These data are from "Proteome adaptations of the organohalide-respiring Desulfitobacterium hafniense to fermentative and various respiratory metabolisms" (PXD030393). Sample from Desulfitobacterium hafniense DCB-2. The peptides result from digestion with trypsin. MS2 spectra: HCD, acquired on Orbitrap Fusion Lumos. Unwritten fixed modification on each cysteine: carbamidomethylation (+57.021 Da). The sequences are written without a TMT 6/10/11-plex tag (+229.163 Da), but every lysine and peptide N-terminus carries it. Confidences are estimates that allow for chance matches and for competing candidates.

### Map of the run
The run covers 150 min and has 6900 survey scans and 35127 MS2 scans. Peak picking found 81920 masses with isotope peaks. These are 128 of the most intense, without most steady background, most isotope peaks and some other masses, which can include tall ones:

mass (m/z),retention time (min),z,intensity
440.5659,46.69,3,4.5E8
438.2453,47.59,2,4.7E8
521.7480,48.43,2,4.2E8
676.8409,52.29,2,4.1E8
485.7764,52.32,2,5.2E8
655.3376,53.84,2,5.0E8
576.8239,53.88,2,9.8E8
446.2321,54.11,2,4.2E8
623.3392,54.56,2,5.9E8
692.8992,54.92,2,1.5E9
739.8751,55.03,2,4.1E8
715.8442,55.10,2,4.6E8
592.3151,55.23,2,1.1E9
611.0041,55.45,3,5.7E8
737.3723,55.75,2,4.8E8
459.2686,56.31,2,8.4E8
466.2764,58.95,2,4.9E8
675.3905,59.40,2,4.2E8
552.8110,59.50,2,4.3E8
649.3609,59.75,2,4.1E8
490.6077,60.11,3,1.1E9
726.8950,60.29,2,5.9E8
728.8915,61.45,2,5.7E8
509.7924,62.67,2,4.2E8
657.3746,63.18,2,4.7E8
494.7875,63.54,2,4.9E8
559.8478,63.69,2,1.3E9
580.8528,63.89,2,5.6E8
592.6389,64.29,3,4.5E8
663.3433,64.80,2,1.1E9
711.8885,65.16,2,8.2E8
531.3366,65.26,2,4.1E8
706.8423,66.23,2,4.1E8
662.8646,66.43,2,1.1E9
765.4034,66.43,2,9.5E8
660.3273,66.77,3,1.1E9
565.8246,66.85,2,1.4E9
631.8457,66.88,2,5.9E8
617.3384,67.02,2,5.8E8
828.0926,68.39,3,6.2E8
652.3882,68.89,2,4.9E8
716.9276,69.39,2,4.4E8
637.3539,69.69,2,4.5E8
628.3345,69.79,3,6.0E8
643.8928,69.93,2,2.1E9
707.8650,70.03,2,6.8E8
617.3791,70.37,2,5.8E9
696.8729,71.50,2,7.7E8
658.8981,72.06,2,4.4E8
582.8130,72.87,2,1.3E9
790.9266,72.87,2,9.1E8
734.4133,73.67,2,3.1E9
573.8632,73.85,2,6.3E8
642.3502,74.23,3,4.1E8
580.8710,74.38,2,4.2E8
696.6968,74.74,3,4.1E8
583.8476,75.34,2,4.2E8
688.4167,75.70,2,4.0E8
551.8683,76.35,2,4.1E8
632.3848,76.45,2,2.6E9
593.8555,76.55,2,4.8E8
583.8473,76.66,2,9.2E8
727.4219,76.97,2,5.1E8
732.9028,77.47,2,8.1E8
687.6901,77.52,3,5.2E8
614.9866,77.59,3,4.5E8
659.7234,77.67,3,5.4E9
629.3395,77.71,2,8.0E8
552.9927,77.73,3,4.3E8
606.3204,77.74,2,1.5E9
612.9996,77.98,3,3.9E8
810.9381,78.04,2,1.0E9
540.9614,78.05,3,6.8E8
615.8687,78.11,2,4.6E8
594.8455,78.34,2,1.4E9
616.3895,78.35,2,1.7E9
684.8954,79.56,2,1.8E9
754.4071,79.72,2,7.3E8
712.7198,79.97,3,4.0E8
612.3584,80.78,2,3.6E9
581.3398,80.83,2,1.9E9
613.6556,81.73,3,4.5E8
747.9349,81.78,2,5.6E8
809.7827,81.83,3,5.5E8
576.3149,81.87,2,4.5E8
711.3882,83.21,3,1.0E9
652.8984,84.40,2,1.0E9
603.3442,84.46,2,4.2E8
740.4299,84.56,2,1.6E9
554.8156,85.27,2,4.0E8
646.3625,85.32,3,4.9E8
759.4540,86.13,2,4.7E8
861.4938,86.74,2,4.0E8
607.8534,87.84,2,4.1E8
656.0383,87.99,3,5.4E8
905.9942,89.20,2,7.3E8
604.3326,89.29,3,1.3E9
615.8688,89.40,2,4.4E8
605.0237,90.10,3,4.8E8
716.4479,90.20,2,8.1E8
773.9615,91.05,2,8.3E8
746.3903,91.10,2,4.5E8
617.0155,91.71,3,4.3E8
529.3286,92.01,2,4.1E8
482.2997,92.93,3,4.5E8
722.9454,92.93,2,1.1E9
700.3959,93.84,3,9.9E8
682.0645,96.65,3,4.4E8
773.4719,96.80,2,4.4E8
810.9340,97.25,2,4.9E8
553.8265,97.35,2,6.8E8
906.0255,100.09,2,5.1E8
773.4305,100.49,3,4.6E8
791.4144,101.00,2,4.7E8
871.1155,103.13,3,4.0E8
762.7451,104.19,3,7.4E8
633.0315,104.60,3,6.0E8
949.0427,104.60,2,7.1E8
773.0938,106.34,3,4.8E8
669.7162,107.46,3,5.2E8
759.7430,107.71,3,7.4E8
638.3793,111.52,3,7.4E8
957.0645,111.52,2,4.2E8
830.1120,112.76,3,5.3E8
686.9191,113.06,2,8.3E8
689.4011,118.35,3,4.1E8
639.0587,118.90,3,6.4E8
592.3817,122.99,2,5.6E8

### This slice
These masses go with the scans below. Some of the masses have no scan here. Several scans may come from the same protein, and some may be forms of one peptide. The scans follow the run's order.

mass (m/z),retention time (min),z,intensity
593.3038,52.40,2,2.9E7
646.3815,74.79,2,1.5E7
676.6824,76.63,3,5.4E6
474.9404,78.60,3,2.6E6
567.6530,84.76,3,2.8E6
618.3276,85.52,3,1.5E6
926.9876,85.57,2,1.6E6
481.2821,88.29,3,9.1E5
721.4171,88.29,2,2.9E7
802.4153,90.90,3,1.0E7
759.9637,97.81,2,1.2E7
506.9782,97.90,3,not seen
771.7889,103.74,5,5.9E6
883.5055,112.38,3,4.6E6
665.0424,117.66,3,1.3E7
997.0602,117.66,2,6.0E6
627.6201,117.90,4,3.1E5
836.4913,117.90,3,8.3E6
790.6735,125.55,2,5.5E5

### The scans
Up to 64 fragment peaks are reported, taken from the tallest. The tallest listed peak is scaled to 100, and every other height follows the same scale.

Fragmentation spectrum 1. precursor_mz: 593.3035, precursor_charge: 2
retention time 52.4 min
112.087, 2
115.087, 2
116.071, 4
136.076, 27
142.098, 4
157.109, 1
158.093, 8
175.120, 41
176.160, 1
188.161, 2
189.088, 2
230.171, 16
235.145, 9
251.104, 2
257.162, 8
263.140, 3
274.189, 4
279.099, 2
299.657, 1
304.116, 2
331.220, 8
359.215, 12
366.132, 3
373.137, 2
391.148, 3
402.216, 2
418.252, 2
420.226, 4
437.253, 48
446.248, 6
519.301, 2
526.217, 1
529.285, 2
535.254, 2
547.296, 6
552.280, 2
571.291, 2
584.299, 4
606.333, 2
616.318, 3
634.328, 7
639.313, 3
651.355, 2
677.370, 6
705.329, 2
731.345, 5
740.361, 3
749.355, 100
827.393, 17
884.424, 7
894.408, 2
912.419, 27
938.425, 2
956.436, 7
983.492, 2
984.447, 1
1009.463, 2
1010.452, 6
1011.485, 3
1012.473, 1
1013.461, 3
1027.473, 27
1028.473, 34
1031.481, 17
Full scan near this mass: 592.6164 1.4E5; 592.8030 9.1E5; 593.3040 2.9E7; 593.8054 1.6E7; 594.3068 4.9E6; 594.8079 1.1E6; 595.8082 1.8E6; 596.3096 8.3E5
Fragment matches: {"Imm-R-NH3": 112.087, "Imm-Y": 136.076, "y1-H2O": 157.109, "y1-NH3": 158.093, "y1": 175.120, "int. ST": 189.088, "cleaved tag": 230.171, "int. YV-CO": 235.145, "int. DY-CO": 251.104, "y2-NH3": 257.162, "int. YV": 263.140, "y2": 274.189, "int. DY": 279.099, "int. TSD": 304.116, "a1": 331.220, "b1": 359.215, "int. SDY": 366.132, "int. STSD": 391.148, "a2": 418.252, "y3-NH3": 420.226, "y3": 437.253, "b2": 446.248, "a3": 519.301, "b3-H2O": 529.285, "y4-NH3": 535.254, "b3": 547.296, "y4": 552.280, "precursor-H2O^2": 584.299, "a4": 606.333, "b4-H2O": 616.318, "b4": 634.328, "y5": 639.313, "b5-H2O": 731.345, "y6": 740.361, "b5": 749.355, "y7": 827.393, "a6": 884.424, "b6-H2O": 894.408, "b6": 912.419, "a7": 983.492, "b7": 1011.485}
Ranked matches: {"ESTSDYVR": 0.99}
Source protein: UvrABC system protein A (uvrA, B8FYX7)

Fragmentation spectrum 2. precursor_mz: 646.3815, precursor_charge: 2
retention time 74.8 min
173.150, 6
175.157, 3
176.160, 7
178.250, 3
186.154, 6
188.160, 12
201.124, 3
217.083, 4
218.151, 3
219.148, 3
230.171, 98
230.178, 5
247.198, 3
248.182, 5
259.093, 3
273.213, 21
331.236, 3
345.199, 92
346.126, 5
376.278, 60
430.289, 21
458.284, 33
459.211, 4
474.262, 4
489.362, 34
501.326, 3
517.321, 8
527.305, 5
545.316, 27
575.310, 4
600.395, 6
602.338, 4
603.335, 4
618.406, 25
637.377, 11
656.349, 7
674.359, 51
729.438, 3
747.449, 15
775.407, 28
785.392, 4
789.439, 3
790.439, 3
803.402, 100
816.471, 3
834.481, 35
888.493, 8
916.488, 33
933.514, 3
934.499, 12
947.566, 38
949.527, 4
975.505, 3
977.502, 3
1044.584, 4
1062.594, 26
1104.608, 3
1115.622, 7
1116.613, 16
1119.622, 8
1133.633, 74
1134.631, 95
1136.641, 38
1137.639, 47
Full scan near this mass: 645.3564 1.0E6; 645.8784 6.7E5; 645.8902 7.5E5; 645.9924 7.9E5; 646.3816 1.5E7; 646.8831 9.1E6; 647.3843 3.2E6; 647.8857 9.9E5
Fragment matches: {"int. LS": 201.124, "int. SE": 217.083, "cleaved tag": 230.171, "int. EE": 259.093, "b1": 345.199, "int. SEE": 346.126, "y1": 376.278, "a2": 430.289, "b2": 458.284, "int. LSEE": 459.211, "y2": 489.362, "a3": 517.321, "b3-H2O": 527.305, "b3": 545.316, "y3-H2O": 600.395, "y3": 618.406, "precursor-H2O^2": 637.377, "b4-H2O": 656.349, "b4": 674.359, "y4-H2O": 729.438, "y4": 747.449, "a5": 775.407, "b5-H2O": 785.392, "b5": 803.402, "y5-H2O": 816.471, "y5": 834.481, "a6": 888.493, "b6": 916.488, "y6": 947.566}
Ranked matches: {"DLSEEIK": 0.99}
Source protein: UvrABC system protein A (uvrA, B8FYX7)

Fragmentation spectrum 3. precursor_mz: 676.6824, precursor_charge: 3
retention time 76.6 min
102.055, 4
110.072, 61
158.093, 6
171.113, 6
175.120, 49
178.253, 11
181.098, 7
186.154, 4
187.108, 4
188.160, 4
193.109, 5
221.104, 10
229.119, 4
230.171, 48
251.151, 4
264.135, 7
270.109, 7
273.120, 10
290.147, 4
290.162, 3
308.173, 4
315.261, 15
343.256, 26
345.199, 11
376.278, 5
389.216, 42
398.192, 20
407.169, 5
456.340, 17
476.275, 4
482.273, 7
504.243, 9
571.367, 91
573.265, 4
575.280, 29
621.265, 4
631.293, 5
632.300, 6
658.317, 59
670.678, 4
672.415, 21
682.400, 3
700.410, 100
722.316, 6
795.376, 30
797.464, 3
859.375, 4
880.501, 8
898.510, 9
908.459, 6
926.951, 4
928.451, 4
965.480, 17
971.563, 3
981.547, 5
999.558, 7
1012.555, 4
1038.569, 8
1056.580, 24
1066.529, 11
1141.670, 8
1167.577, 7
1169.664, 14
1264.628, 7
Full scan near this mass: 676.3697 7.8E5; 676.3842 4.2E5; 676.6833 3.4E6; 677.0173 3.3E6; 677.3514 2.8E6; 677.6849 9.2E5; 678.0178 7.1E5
Fragment matches: {"Imm-E": 102.055, "Imm-H": 110.072, "y1-NH3": 158.093, "int. GL": 171.113, "y1": 175.120, "int. LD": 229.119, "cleaved tag": 230.171, "int. LH": 251.151, "y2-NH3": 273.120, "y2": 290.147, "int. GLH": 308.173, "a1": 315.261, "b1": 343.256, "y3": 389.216, "b2": 456.340, "y4": 504.243, "b3": 571.367, "y5": 575.280, "y6-CH4SO": 658.317, "precursor-H2O^3": 670.678, "a4": 672.415, "b4-H2O": 682.400, "b4": 700.410, "y6": 722.316, "y7-CH4SO": 795.376, "b5": 797.464, "y7": 859.375, "b6-H2O": 880.501, "b6": 898.510, "y8-CH4SO": 908.459, "y9-CH4SO": 965.480, "a7": 971.563, "b7-H2O": 981.547, "b7": 999.558, "b8-H2O": 1038.569, "b8": 1056.580, "y10-CH4SO": 1066.529, "a9": 1141.670, "y11-CH4SO": 1167.577, "b9": 1169.664, "y12-CH4SO": 1264.628}
Ranked matches: {"ILDEPTTGLHM(ox)ADVDR": 0.99}
Source protein: UvrABC system protein A (uvrA, B8FYX7)

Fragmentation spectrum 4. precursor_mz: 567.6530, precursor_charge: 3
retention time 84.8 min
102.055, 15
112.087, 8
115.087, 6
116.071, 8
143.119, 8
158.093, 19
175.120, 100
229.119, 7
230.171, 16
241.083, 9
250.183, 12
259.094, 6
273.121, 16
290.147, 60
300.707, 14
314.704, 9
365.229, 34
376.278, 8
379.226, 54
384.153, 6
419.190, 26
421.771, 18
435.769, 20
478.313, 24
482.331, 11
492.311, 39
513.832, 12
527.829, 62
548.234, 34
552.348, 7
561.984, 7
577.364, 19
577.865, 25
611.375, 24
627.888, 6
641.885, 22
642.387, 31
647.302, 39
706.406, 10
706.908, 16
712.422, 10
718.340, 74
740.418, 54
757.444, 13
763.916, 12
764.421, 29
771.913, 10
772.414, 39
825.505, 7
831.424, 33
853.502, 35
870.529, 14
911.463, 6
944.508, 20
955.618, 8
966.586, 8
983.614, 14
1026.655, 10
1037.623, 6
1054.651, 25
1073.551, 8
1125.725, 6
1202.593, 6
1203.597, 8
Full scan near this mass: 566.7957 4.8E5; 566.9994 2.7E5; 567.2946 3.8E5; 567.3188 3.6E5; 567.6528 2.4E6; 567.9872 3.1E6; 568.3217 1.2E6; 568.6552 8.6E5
Fragment matches: {"Imm-E": 102.055, "Imm-R-NH3": 112.087, "y1-NH3": 158.093, "y1": 175.120, "int. VE": 229.119, "cleaved tag": 230.171, "int. EE-H2O": 241.083, "b2^2": 250.183, "int. EE": 259.094, "y2-NH3": 273.121, "y2": 290.147, "b3^2": 314.704, "b4^2": 379.226, "y3": 419.190, "b5^2": 435.769, "b2-NH3": 482.331, "b6^2": 492.311, "b7^2": 527.829, "y4": 548.234, "b8^2": 577.364, "b8^2 isotope": 577.865, "b3-NH3": 611.375, "b9^2": 641.885, "b9^2 isotope": 642.387, "y5": 647.302, "b10^2": 706.406, "b10^2 isotope": 706.908, "y6": 718.340, "b4-NH3": 740.418, "b4": 757.444, "b11^2": 763.916, "y7": 831.424, "b5-NH3": 853.502, "b5": 870.529, "y8": 944.508, "a6": 955.618, "b6-NH3": 966.586, "b6": 983.614, "a7": 1026.655, "b7-NH3": 1037.623, "b7": 1054.651, "y9": 1073.551, "y10": 1202.593, "y10 isotope": 1203.597}
Ranked matches: {"LREELLAVEEDR": 0.99}
Source protein: Antitoxin (Dhaf_2330, B8FTC7)

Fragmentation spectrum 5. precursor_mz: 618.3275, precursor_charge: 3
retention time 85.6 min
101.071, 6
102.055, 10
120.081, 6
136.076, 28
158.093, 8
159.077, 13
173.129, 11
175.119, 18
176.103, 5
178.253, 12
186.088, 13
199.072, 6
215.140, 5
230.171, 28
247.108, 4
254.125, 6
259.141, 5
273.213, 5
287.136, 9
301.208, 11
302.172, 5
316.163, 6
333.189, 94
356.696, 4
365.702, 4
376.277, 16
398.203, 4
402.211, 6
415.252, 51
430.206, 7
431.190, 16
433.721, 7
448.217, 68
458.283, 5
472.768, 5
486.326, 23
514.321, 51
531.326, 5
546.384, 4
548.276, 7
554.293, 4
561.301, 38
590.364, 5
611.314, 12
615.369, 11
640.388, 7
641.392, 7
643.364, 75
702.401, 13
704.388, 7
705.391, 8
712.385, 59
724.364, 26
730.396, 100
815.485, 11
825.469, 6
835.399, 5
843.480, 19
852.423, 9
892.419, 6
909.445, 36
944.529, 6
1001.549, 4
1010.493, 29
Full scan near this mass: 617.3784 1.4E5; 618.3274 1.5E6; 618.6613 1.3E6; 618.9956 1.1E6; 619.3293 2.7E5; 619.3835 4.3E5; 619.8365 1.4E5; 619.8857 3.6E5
Fragment matches: {"Imm-Q": 101.071, "Imm-E": 102.055, "Imm-Y": 136.076, "y1-NH3": 158.093, "int. TG": 159.077, "y1": 175.119, "int. GQ": 186.088, "int. IT": 215.140, "cleaved tag": 230.171, "y2-NH3": 259.141, "a1": 273.213, "int. TGQ": 287.136, "b1": 301.208, "int. SIT": 302.172, "y3-NH3": 316.163, "y3": 333.189, "b2": 415.252, "y4-H2O": 430.206, "y4-NH3": 431.190, "y4": 448.217, "a3": 486.326, "b3": 514.321, "y5": 561.301, "a4": 615.369, "b4": 643.364, "a5": 702.401, "b5-H2O": 712.385, "y6": 724.364, "b5": 730.396, "a6": 815.485, "b6-H2O": 825.469, "y7-NH3": 835.399, "b6": 843.480, "y7": 852.423, "y8-NH3": 892.419, "y8": 909.445, "b7": 944.529, "b8": 1001.549, "y9": 1010.493}
Ranked matches: {"ANVESITGQYLN(deam)GTR": 0.99}
Source protein: UvrABC system protein A (uvrA, B8FYX7)

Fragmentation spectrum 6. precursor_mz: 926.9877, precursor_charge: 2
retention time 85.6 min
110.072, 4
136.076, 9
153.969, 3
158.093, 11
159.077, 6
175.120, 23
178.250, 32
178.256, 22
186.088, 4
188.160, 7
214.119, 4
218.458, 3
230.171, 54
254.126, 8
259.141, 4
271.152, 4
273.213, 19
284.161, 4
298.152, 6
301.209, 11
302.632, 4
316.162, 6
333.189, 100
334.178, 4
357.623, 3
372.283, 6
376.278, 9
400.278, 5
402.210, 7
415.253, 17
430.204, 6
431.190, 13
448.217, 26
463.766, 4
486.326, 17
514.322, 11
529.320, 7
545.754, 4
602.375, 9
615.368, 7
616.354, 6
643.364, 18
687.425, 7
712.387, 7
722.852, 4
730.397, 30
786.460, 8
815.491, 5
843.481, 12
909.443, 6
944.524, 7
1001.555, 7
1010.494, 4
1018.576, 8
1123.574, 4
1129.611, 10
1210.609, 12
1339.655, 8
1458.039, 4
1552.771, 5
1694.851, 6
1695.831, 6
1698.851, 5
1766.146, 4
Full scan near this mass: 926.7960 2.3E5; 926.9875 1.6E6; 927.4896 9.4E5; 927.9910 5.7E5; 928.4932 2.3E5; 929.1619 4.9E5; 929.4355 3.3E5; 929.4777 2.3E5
The same neutral mass as scan 5, at another charge and at about the same time. Recurring here: scan 5's b6, b7, b8, y1, y3, y4, y8 and y9.
Fragment matches: {"Imm-Y": 136.076, "y1-NH3": 158.093, "int. TG": 159.077, "y1": 175.120, "int. GQ": 186.088, "int. NV": 214.119, "cleaved tag": 230.171, "y2-NH3": 259.141, "a1": 273.213, "b1": 301.209, "y3-NH3": 316.162, "y3": 333.189, "b2": 415.253, "y4-H2O": 430.204, "y4-NH3": 431.190, "y4": 448.217, "a3": 486.326, "b3": 514.322, "a4": 615.368, "b4": 643.364, "b5-H2O": 712.387, "b5": 730.397, "a6": 815.491, "b6": 843.481, "y8": 909.443, "b7": 944.524, "b8": 1001.555, "y9": 1010.494, "y10": 1123.574, "b9": 1129.611, "y11": 1210.609, "y12": 1339.655, "y14": 1552.771}
Ranked matches: {"ANVESITGQYLN(deam)GTR": 0.99}
Source protein: UvrABC system protein A (uvrA, B8FYX7)

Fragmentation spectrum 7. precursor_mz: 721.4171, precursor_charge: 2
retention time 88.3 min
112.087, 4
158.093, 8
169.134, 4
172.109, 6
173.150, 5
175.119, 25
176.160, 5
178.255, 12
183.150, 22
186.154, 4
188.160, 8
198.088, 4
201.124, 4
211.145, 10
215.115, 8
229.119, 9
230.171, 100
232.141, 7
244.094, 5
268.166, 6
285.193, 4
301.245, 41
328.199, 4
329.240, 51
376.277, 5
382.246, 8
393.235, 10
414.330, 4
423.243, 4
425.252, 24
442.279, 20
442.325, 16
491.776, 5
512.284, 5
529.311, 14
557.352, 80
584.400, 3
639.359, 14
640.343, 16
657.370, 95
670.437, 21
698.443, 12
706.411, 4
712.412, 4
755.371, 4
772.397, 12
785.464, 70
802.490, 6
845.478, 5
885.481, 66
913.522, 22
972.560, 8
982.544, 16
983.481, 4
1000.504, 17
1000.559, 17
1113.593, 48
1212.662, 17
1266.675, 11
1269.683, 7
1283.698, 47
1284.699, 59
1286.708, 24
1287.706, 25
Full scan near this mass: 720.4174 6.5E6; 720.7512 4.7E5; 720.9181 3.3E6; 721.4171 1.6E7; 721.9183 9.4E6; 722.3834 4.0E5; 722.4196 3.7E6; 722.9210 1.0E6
Fragment matches: {"Imm-R-NH3": 112.087, "y1-NH3": 158.093, "y1": 175.119, "int. PI-CO": 183.150, "int. ID-CO": 201.124, "int. PI": 211.145, "y2-NH3": 215.115, "int. ID": 229.119, "cleaved tag": 230.171, "y2": 232.141, "int. DQ": 244.094, "int. PIG": 268.166, "a1": 301.245, "y3-NH3": 328.199, "b1": 329.240, "a2": 414.330, "y4-NH3": 425.252, "y4": 442.279, "b2": 442.325, "y5-NH3": 512.284, "y5": 529.311, "b3": 557.352, "y6-H2O": 639.359, "y6-NH3": 640.343, "y6": 657.370, "b4": 670.437, "precursor-H2O^2": 712.412, "y7-NH3": 755.371, "y7": 772.397, "b5": 785.464, "y8": 885.481, "b6": 913.522, "a7": 972.560, "b7-H2O": 982.544, "y9-NH3": 983.481, "y9": 1000.504, "b7": 1000.559, "y10": 1113.593}
Ranked matches: {"VIDIDQSPIGR": 0.99}
Source protein: UvrABC system protein A (uvrA, B8FYX7)

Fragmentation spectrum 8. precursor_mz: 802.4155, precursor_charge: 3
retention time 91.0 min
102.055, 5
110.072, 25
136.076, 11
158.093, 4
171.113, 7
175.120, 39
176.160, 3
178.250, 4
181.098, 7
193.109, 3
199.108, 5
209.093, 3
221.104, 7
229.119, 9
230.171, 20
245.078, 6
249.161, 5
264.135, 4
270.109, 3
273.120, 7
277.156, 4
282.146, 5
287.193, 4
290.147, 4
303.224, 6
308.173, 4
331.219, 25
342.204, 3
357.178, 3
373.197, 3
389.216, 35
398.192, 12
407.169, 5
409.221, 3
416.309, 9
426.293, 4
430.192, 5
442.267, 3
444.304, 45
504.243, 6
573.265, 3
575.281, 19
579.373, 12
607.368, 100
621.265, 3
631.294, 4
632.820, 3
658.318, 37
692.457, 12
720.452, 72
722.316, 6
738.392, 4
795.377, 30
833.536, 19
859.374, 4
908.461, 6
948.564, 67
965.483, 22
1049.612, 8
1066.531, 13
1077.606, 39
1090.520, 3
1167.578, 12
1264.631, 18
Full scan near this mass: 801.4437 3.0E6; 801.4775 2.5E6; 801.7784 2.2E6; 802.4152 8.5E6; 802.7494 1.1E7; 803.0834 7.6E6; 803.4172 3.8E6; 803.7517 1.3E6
Against scan 3, the neutral mass is about 377.20 Da heavier. The peaks in common include scan 3's y1, y2, y3, y4, y5, y6 and y7. Shifted by that mass: scan 3's b1 to 720.452 (b4 here), b2 to 833.536 (b5 here), b3 to 948.564 (b6 here), b4 to 1077.606 (b7 here).
Fragment matches: {"Imm-E": 102.055, "Imm-H": 110.072, "Imm-Y": 136.076, "y1-NH3": 158.093, "int. GL": 171.113, "y1": 175.120, "int. PT-H2O": 181.098, "int. PT": 199.108, "int. LD": 229.119, "cleaved tag": 230.171, "int. DE": 245.078, "int. IY-CO": 249.161, "y2-NH3": 273.120, "int. IY": 277.156, "y2": 290.147, "a1": 303.224, "int. GLH": 308.173, "b1": 331.219, "int. ILD": 342.204, "int. PTTG": 357.178, "y3": 389.216, "y7-CH4SO^2": 398.192, "int. TGLH": 409.221, "a2": 416.309, "b2-H2O": 426.293, "y7^2": 430.192, "b2": 444.304, "y4": 504.243, "y5": 575.281, "a3": 579.373, "b3": 607.368, "y6-CH4SO": 658.318, "a4": 692.457, "b4": 720.452, "y6": 722.316, "y7-CH4SO": 795.377, "b5": 833.536, "y7": 859.374, "y8-CH4SO": 908.461, "b6": 948.564, "y9-CH4SO": 965.483, "a7": 1049.612, "y10-CH4SO": 1066.531, "b7": 1077.606, "y11-CH4SO": 1167.578, "y12-CH4SO": 1264.631}
Ranked matches: {"TIYILDEPTTGLHM(ox)ADVDR": 0.99}
Source protein: UvrABC system protein A (uvrA, B8FYX7)

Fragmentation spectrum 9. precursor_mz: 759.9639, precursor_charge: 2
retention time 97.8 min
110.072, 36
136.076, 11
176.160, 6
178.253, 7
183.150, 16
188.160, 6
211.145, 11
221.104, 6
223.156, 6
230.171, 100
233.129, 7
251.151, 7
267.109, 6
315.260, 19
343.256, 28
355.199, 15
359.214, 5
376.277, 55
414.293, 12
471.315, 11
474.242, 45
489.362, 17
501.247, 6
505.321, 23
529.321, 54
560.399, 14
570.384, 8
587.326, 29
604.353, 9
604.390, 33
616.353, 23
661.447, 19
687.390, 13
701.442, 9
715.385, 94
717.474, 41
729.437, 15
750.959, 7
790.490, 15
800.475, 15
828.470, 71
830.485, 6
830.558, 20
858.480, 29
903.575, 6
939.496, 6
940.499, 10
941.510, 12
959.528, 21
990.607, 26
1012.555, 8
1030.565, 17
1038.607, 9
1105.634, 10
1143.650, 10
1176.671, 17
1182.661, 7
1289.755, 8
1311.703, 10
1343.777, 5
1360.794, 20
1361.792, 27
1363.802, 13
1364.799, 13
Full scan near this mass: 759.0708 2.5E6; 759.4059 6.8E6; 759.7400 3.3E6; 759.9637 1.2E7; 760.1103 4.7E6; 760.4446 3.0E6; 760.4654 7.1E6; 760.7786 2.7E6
Fragment matches: {"cleaved tag": 230.171, "a1": 315.260, "b1": 343.256, "y1": 376.277, "b2": 414.293, "y2": 489.362, "b3": 529.321, "y3": 560.399, "b4": 616.353, "y4": 661.447, "a5": 701.442, "b5": 729.437, "precursor-H2O^2": 750.959, "y5": 790.490, "a6": 830.485, "b6": 858.480, "y6": 903.575, "b7-H2O": 941.510, "b7": 959.528, "y7": 990.607, "b8-H2O": 1012.555, "b8": 1030.565, "y8": 1105.634, "b9": 1143.650, "y9": 1176.671}
Ranked matches: {"LADSLETALK": 0.99}
Source protein: UvrABC system protein A (uvrA, B8FYX7)

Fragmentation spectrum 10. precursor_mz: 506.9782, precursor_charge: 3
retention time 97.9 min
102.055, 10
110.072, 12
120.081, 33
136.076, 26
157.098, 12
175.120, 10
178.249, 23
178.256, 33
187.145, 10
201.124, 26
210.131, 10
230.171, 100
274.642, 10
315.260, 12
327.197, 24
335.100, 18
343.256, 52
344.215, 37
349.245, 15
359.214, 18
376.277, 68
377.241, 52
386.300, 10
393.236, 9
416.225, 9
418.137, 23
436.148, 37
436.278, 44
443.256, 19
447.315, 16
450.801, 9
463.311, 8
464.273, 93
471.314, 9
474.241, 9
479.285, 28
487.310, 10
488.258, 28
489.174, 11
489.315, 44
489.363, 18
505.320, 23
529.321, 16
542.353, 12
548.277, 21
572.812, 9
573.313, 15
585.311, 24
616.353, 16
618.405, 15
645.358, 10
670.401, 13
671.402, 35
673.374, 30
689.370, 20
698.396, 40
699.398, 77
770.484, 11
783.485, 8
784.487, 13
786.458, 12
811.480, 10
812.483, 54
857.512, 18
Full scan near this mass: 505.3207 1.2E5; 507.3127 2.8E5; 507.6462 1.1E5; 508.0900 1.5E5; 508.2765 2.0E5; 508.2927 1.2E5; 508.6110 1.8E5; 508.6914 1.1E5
The same neutral mass as scan 9, in a different charge state and at about the same time. The peaks in common include that scan's b1, b3, b4, y1 and y2.
Fragment matches: {"Imm-E": 102.055, "cleaved tag": 230.171, "a1": 315.260, "b1": 343.256, "y1": 376.277, "a2": 386.300, "y2": 489.363, "b3": 529.321, "b4": 616.353}
Ranked matches: {"LADSLETALK": 0.90}
Source protein: UvrABC system protein A (uvrA, B8FYX7)

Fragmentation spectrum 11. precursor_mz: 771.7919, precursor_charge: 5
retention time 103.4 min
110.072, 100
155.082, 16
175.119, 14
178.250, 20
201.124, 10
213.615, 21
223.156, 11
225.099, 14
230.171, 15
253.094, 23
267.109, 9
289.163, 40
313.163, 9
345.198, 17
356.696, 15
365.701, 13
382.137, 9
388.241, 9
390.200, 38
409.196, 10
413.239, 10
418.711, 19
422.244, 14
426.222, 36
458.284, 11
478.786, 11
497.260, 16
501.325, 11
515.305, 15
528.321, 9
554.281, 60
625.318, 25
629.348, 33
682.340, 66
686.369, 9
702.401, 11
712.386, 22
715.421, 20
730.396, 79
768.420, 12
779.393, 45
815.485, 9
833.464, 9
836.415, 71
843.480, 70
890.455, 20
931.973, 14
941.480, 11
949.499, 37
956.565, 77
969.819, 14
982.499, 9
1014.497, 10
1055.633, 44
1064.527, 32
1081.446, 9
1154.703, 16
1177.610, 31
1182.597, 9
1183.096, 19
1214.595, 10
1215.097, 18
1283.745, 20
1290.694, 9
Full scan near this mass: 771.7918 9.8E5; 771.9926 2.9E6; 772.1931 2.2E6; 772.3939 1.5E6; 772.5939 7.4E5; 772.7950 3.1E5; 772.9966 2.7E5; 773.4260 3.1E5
Fragment matches: {"Imm-H": 110.072, "int. GP": 155.082, "y1": 175.119, "y4^2": 213.615, "int. HD-CO": 225.099, "cleaved tag": 230.171, "int. HD": 253.094, "int. EH": 267.109, "y3": 289.163, "y7^2": 313.163, "b1": 345.198, "int. EHD": 382.137, "y9^2": 390.200, "y4-NH3": 409.196, "y10^2": 418.711, "y4": 426.222, "b2": 458.284, "y5": 497.260, "b3": 515.305, "y6": 554.281, "y7": 625.318, "b4": 629.348, "y8": 682.340, "a5": 702.401, "b5-H2O": 712.386, "b5": 730.396, "b12^2": 768.420, "y9": 779.393, "a6": 815.485, "y10": 836.415, "b6": 843.480, "b14^2": 890.455, "b15-H2O^2": 931.973, "y11": 949.499, "b7": 956.565, "b16^2": 1014.497, "b8": 1055.633, "y12": 1064.527, "b9": 1154.703, "y13": 1177.610, "b20^2": 1214.595, "b20^2 isotope": 1215.097, "b10": 1283.745, "y14": 1290.694}
Ranked matches: {"DLGNTLLVVEHDEDTM(ox)LTADHIIDIGPGAGAHGGR": 0.99}
Source protein: UvrABC system protein A (uvrA, B8FYX7)

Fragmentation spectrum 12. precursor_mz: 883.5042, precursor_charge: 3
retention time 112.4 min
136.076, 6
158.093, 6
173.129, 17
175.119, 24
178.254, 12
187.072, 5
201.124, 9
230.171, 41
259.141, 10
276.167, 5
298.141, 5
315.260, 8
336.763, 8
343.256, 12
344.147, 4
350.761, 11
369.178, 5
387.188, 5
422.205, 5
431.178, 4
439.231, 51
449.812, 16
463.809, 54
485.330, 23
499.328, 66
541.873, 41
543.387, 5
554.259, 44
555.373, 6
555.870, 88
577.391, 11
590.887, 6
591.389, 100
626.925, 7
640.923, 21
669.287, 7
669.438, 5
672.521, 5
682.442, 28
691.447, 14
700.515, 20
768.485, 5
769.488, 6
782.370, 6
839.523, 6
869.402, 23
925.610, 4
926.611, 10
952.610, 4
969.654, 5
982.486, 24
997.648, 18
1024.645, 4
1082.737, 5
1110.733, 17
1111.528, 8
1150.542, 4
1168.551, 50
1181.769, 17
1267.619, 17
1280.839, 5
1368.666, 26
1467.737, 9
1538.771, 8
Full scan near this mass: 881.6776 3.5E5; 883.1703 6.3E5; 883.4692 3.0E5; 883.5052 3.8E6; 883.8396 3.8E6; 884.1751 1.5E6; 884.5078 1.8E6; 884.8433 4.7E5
Fragment matches: {"Imm-Y": 136.076, "y1-NH3": 158.093, "int. VT-CO": 173.129, "y1": 175.119, "int. GE": 187.072, "int. VT": 201.124, "cleaved tag": 230.171, "y2-NH3": 259.141, "y2": 276.167, "int. PEA": 298.141, "a1": 315.260, "b1": 343.256, "int. IDD": 344.147, "b2^2": 350.761, "int. TVGE": 387.188, "y3-NH3": 422.205, "int. SIDD": 431.178, "y3": 439.231, "b4^2": 463.809, "b5^2": 499.328, "y4": 554.259, "b6^2": 555.870, "b7^2": 591.389, "b8^2": 640.923, "y5": 669.287, "a2": 672.521, "b9-H2O^2": 682.442, "b9^2": 691.447, "b2": 700.515, "b11^2": 769.488, "y6": 782.370, "y7": 869.402, "b4": 926.611, "a5": 969.654, "y8": 982.486, "b5": 997.648, "a6": 1082.737, "b6": 1110.733, "y9": 1111.528, "y10-H2O": 1150.542, "y10": 1168.551, "b7": 1181.769, "y11": 1267.619, "b8": 1280.839, "y12": 1368.666, "y13": 1467.737, "y14": 1538.771}
Ranked matches: {"LKPEALAVTVGELSIDDYTR": 0.99}
Source protein: UvrABC system protein A (uvrA, B8FYX7)

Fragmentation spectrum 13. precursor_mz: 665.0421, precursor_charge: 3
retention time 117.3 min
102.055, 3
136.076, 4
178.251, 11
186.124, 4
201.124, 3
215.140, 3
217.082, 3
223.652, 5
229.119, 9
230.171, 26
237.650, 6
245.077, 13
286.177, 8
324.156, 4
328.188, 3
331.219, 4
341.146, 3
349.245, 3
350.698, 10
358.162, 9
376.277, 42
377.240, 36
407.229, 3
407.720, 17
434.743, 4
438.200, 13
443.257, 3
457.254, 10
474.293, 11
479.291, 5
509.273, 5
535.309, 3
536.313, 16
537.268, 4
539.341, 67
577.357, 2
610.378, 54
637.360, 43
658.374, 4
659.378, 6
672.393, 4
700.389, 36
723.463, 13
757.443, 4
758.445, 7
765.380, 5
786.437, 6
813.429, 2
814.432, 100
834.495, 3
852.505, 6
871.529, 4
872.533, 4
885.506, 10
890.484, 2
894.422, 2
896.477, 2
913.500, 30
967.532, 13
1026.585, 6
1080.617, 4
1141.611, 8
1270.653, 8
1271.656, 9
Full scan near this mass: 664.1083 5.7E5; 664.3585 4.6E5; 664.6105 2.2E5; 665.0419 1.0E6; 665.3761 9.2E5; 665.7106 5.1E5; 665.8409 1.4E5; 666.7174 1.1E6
Fragment matches: {"Imm-E": 102.055, "Imm-Y": 136.076, "int. LD-CO": 201.124, "int. DE-CO": 217.082, "int. LD": 229.119, "cleaved tag": 230.171, "int. DE": 245.077, "int. PPE": 324.156, "int. VLD": 328.188, "int. PEN": 341.146, "a1": 349.245, "int. LDE": 358.162, "y1": 376.277, "b1": 377.240, "int. PPEN": 438.200, "b2": 474.293, "int. PPENV": 537.268, "y2": 539.341, "y3": 610.378, "a4": 672.393, "b4": 700.389, "y4": 723.463, "a5": 786.437, "b5": 814.432, "y5-H2O": 834.495, "y5": 852.505, "a6": 885.506, "b6-NH3": 896.477, "b6": 913.500, "y6": 967.532, "b7": 1026.585, "y7": 1080.617, "b8": 1141.611, "b9": 1270.653, "b9 isotope": 1271.656}
Ranked matches: {"FPPENVLDELAYK": 0.99}
Source protein: Cytochrome c-type biogenesis protein CcsB (Dhaf_3357, B8G2M5)

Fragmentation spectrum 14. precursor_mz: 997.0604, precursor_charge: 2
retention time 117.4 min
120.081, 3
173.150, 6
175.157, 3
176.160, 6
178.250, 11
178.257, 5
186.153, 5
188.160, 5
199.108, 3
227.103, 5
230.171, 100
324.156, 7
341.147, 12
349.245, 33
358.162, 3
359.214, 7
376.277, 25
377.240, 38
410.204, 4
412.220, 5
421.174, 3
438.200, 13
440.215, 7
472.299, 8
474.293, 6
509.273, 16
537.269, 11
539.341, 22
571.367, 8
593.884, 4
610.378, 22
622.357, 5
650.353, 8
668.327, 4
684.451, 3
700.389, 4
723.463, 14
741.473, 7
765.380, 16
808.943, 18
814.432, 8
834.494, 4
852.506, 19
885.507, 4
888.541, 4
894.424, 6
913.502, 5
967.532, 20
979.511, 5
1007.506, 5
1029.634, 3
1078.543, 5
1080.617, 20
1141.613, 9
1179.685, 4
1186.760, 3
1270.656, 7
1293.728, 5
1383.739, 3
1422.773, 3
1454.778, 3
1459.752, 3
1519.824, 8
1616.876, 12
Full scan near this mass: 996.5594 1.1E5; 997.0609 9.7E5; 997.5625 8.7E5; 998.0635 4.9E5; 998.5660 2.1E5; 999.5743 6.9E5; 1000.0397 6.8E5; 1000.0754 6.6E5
The same neutral mass as scan 13, in a different charge state and at about the same time. The peaks in common include that scan's b9, y1, y2, y3, y4, y5, y6 and y7.
Fragment matches: {"Imm-F": 120.081, "int. PE-CO": 199.108, "int. PE": 227.103, "cleaved tag": 230.171, "int. PPE": 324.156, "int. PEN": 341.147, "a1": 349.245, "int. LDE": 358.162, "y1": 376.277, "b1": 377.240, "int. PPEN": 438.200, "int. PENV": 440.215, "b2": 474.293, "int. PPENV": 537.269, "y2": 539.341, "y3": 610.378, "int. PPENVL": 650.353, "int. PENVLD": 668.327, "b4": 700.389, "y4": 723.463, "y12^2": 808.943, "b5": 814.432, "y5-H2O": 834.494, "y5": 852.506, "a6": 885.507, "b6": 913.502, "y6": 967.532, "y7": 1080.617, "b8": 1141.613, "y8": 1179.685, "b9": 1270.656, "y9": 1293.728, "b10": 1383.739, "y10": 1422.773, "b11": 1454.778, "y11": 1519.824, "y12": 1616.876}
Ranked matches: {"FPPENVLDELAYK": 0.99}
Source protein: Cytochrome c-type biogenesis protein CcsB (Dhaf_3357, B8G2M5)

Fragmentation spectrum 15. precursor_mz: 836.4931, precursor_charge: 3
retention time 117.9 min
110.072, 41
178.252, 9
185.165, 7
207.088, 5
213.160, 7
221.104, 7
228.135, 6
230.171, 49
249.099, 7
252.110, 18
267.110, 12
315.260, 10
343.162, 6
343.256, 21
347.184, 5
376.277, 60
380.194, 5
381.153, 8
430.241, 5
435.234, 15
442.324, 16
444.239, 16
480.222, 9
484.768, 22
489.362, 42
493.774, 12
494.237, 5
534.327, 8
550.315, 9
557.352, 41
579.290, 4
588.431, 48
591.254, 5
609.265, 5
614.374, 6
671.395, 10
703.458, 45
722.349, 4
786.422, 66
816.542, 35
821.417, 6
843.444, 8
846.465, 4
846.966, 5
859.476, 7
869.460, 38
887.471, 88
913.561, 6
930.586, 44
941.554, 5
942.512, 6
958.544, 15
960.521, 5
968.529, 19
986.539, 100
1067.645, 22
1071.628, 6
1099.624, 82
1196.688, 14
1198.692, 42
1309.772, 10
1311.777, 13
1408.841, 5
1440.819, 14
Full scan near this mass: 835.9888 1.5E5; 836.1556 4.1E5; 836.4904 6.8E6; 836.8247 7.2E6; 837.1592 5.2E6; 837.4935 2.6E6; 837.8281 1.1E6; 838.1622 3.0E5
Fragment matches: {"Imm-H": 110.072, "int. VL-CO": 185.165, "int. VL": 213.160, "int. NL": 228.135, "cleaved tag": 230.171, "int. EH-H2O": 249.099, "int. HN": 252.110, "int. EH": 267.110, "a1": 315.260, "int. NLD": 343.162, "b1": 343.256, "y1": 376.277, "int. IEH": 380.194, "int. EHN": 381.153, "b2": 442.324, "int. HNLD": 480.222, "y2": 489.362, "int. IEHN": 494.237, "y7^2": 534.327, "b3": 557.352, "y3": 588.431, "b4": 614.374, "b5": 671.395, "y4": 703.458, "b6": 786.422, "y5": 816.542, "b14^2": 846.465, "b14^2 isotope": 846.966, "a7": 859.476, "b7-H2O": 869.460, "b7": 887.471, "y6-NH3": 913.561, "y6": 930.586, "a8": 958.544, "b16^2": 960.521, "b8-H2O": 968.529, "b8": 986.539, "y7": 1067.645, "a9": 1071.628, "b9": 1099.624, "y8": 1196.688, "b10": 1198.692, "y9": 1309.772, "b11": 1311.777, "y10": 1408.841, "b12": 1440.819}
Ranked matches: {"LVDGGDTVLVIEHNLDVIK": 0.99}
Source protein: UvrABC system protein A (uvrA, B8FYX7)

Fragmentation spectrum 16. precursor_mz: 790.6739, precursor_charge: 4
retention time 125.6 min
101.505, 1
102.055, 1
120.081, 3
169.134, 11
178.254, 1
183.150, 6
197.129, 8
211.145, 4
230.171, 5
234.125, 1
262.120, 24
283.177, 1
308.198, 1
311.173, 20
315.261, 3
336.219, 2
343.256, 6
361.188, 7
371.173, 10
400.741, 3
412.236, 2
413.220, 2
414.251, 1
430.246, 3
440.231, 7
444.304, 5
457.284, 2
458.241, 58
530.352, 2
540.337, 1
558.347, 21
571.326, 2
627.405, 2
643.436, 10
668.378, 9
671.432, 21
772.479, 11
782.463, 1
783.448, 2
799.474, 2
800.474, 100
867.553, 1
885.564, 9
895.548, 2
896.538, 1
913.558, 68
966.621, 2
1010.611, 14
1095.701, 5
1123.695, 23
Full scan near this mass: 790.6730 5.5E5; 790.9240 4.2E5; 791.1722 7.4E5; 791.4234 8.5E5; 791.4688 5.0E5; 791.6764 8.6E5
Fragment matches: -
Ranked matches: unidentified

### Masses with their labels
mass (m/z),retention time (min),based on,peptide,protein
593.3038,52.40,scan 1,ESTSDYVR,uvrA
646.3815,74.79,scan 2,DLSEEIK,uvrA
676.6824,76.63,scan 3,ILDEPTTGLHM(ox)ADVDR,uvrA
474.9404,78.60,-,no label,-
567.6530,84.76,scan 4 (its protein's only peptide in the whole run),LREELLAVEEDR,Antitoxin (B8FTC7) (rests on one peptide)
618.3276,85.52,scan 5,ANVESITGQYLN(deam)GTR,uvrA
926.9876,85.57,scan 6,ANVESITGQYLN(deam)GTR,uvrA
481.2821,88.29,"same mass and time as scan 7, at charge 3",VIDIDQSPIGR,uvrA
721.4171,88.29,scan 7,VIDIDQSPIGR,uvrA
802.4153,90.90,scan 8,TIYILDEPTTGLHM(ox)ADVDR,uvrA
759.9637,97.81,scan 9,LADSLETALK,uvrA
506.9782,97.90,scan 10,LADSLETALK,uvrA
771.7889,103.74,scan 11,DLGNTLLVVEHDEDTM(ox)LTADHIIDIGPGAGAHGGR,uvrA
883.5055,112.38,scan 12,LKPEALAVTVGELSIDDYTR,uvrA
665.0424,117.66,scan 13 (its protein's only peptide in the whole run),FPPENVLDELAYK,Cytochrome c-type biogenesis protein CcsB (B8G2M5) (rests on one peptide)
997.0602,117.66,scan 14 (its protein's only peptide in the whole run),FPPENVLDELAYK,Cytochrome c-type biogenesis protein CcsB (B8G2M5) (rests on one peptide)
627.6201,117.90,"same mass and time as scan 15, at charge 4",LVDGGDTVLVIEHNLDVIK,uvrA
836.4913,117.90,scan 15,LVDGGDTVLVIEHNLDVIK,uvrA
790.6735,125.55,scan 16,no label,-

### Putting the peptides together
- Scans 1, 2, 3, 5, 6, 7, 8, 9, 10, 11, 12 and 15: 10 peptides of UvrABC system protein A (uvrA, B8FYX7). These scans cover residues 187-193, 219-228, 387-394, 414-433, 536-570, 582-596, 684-694, 851-869 and 877-895 of its 940 residues.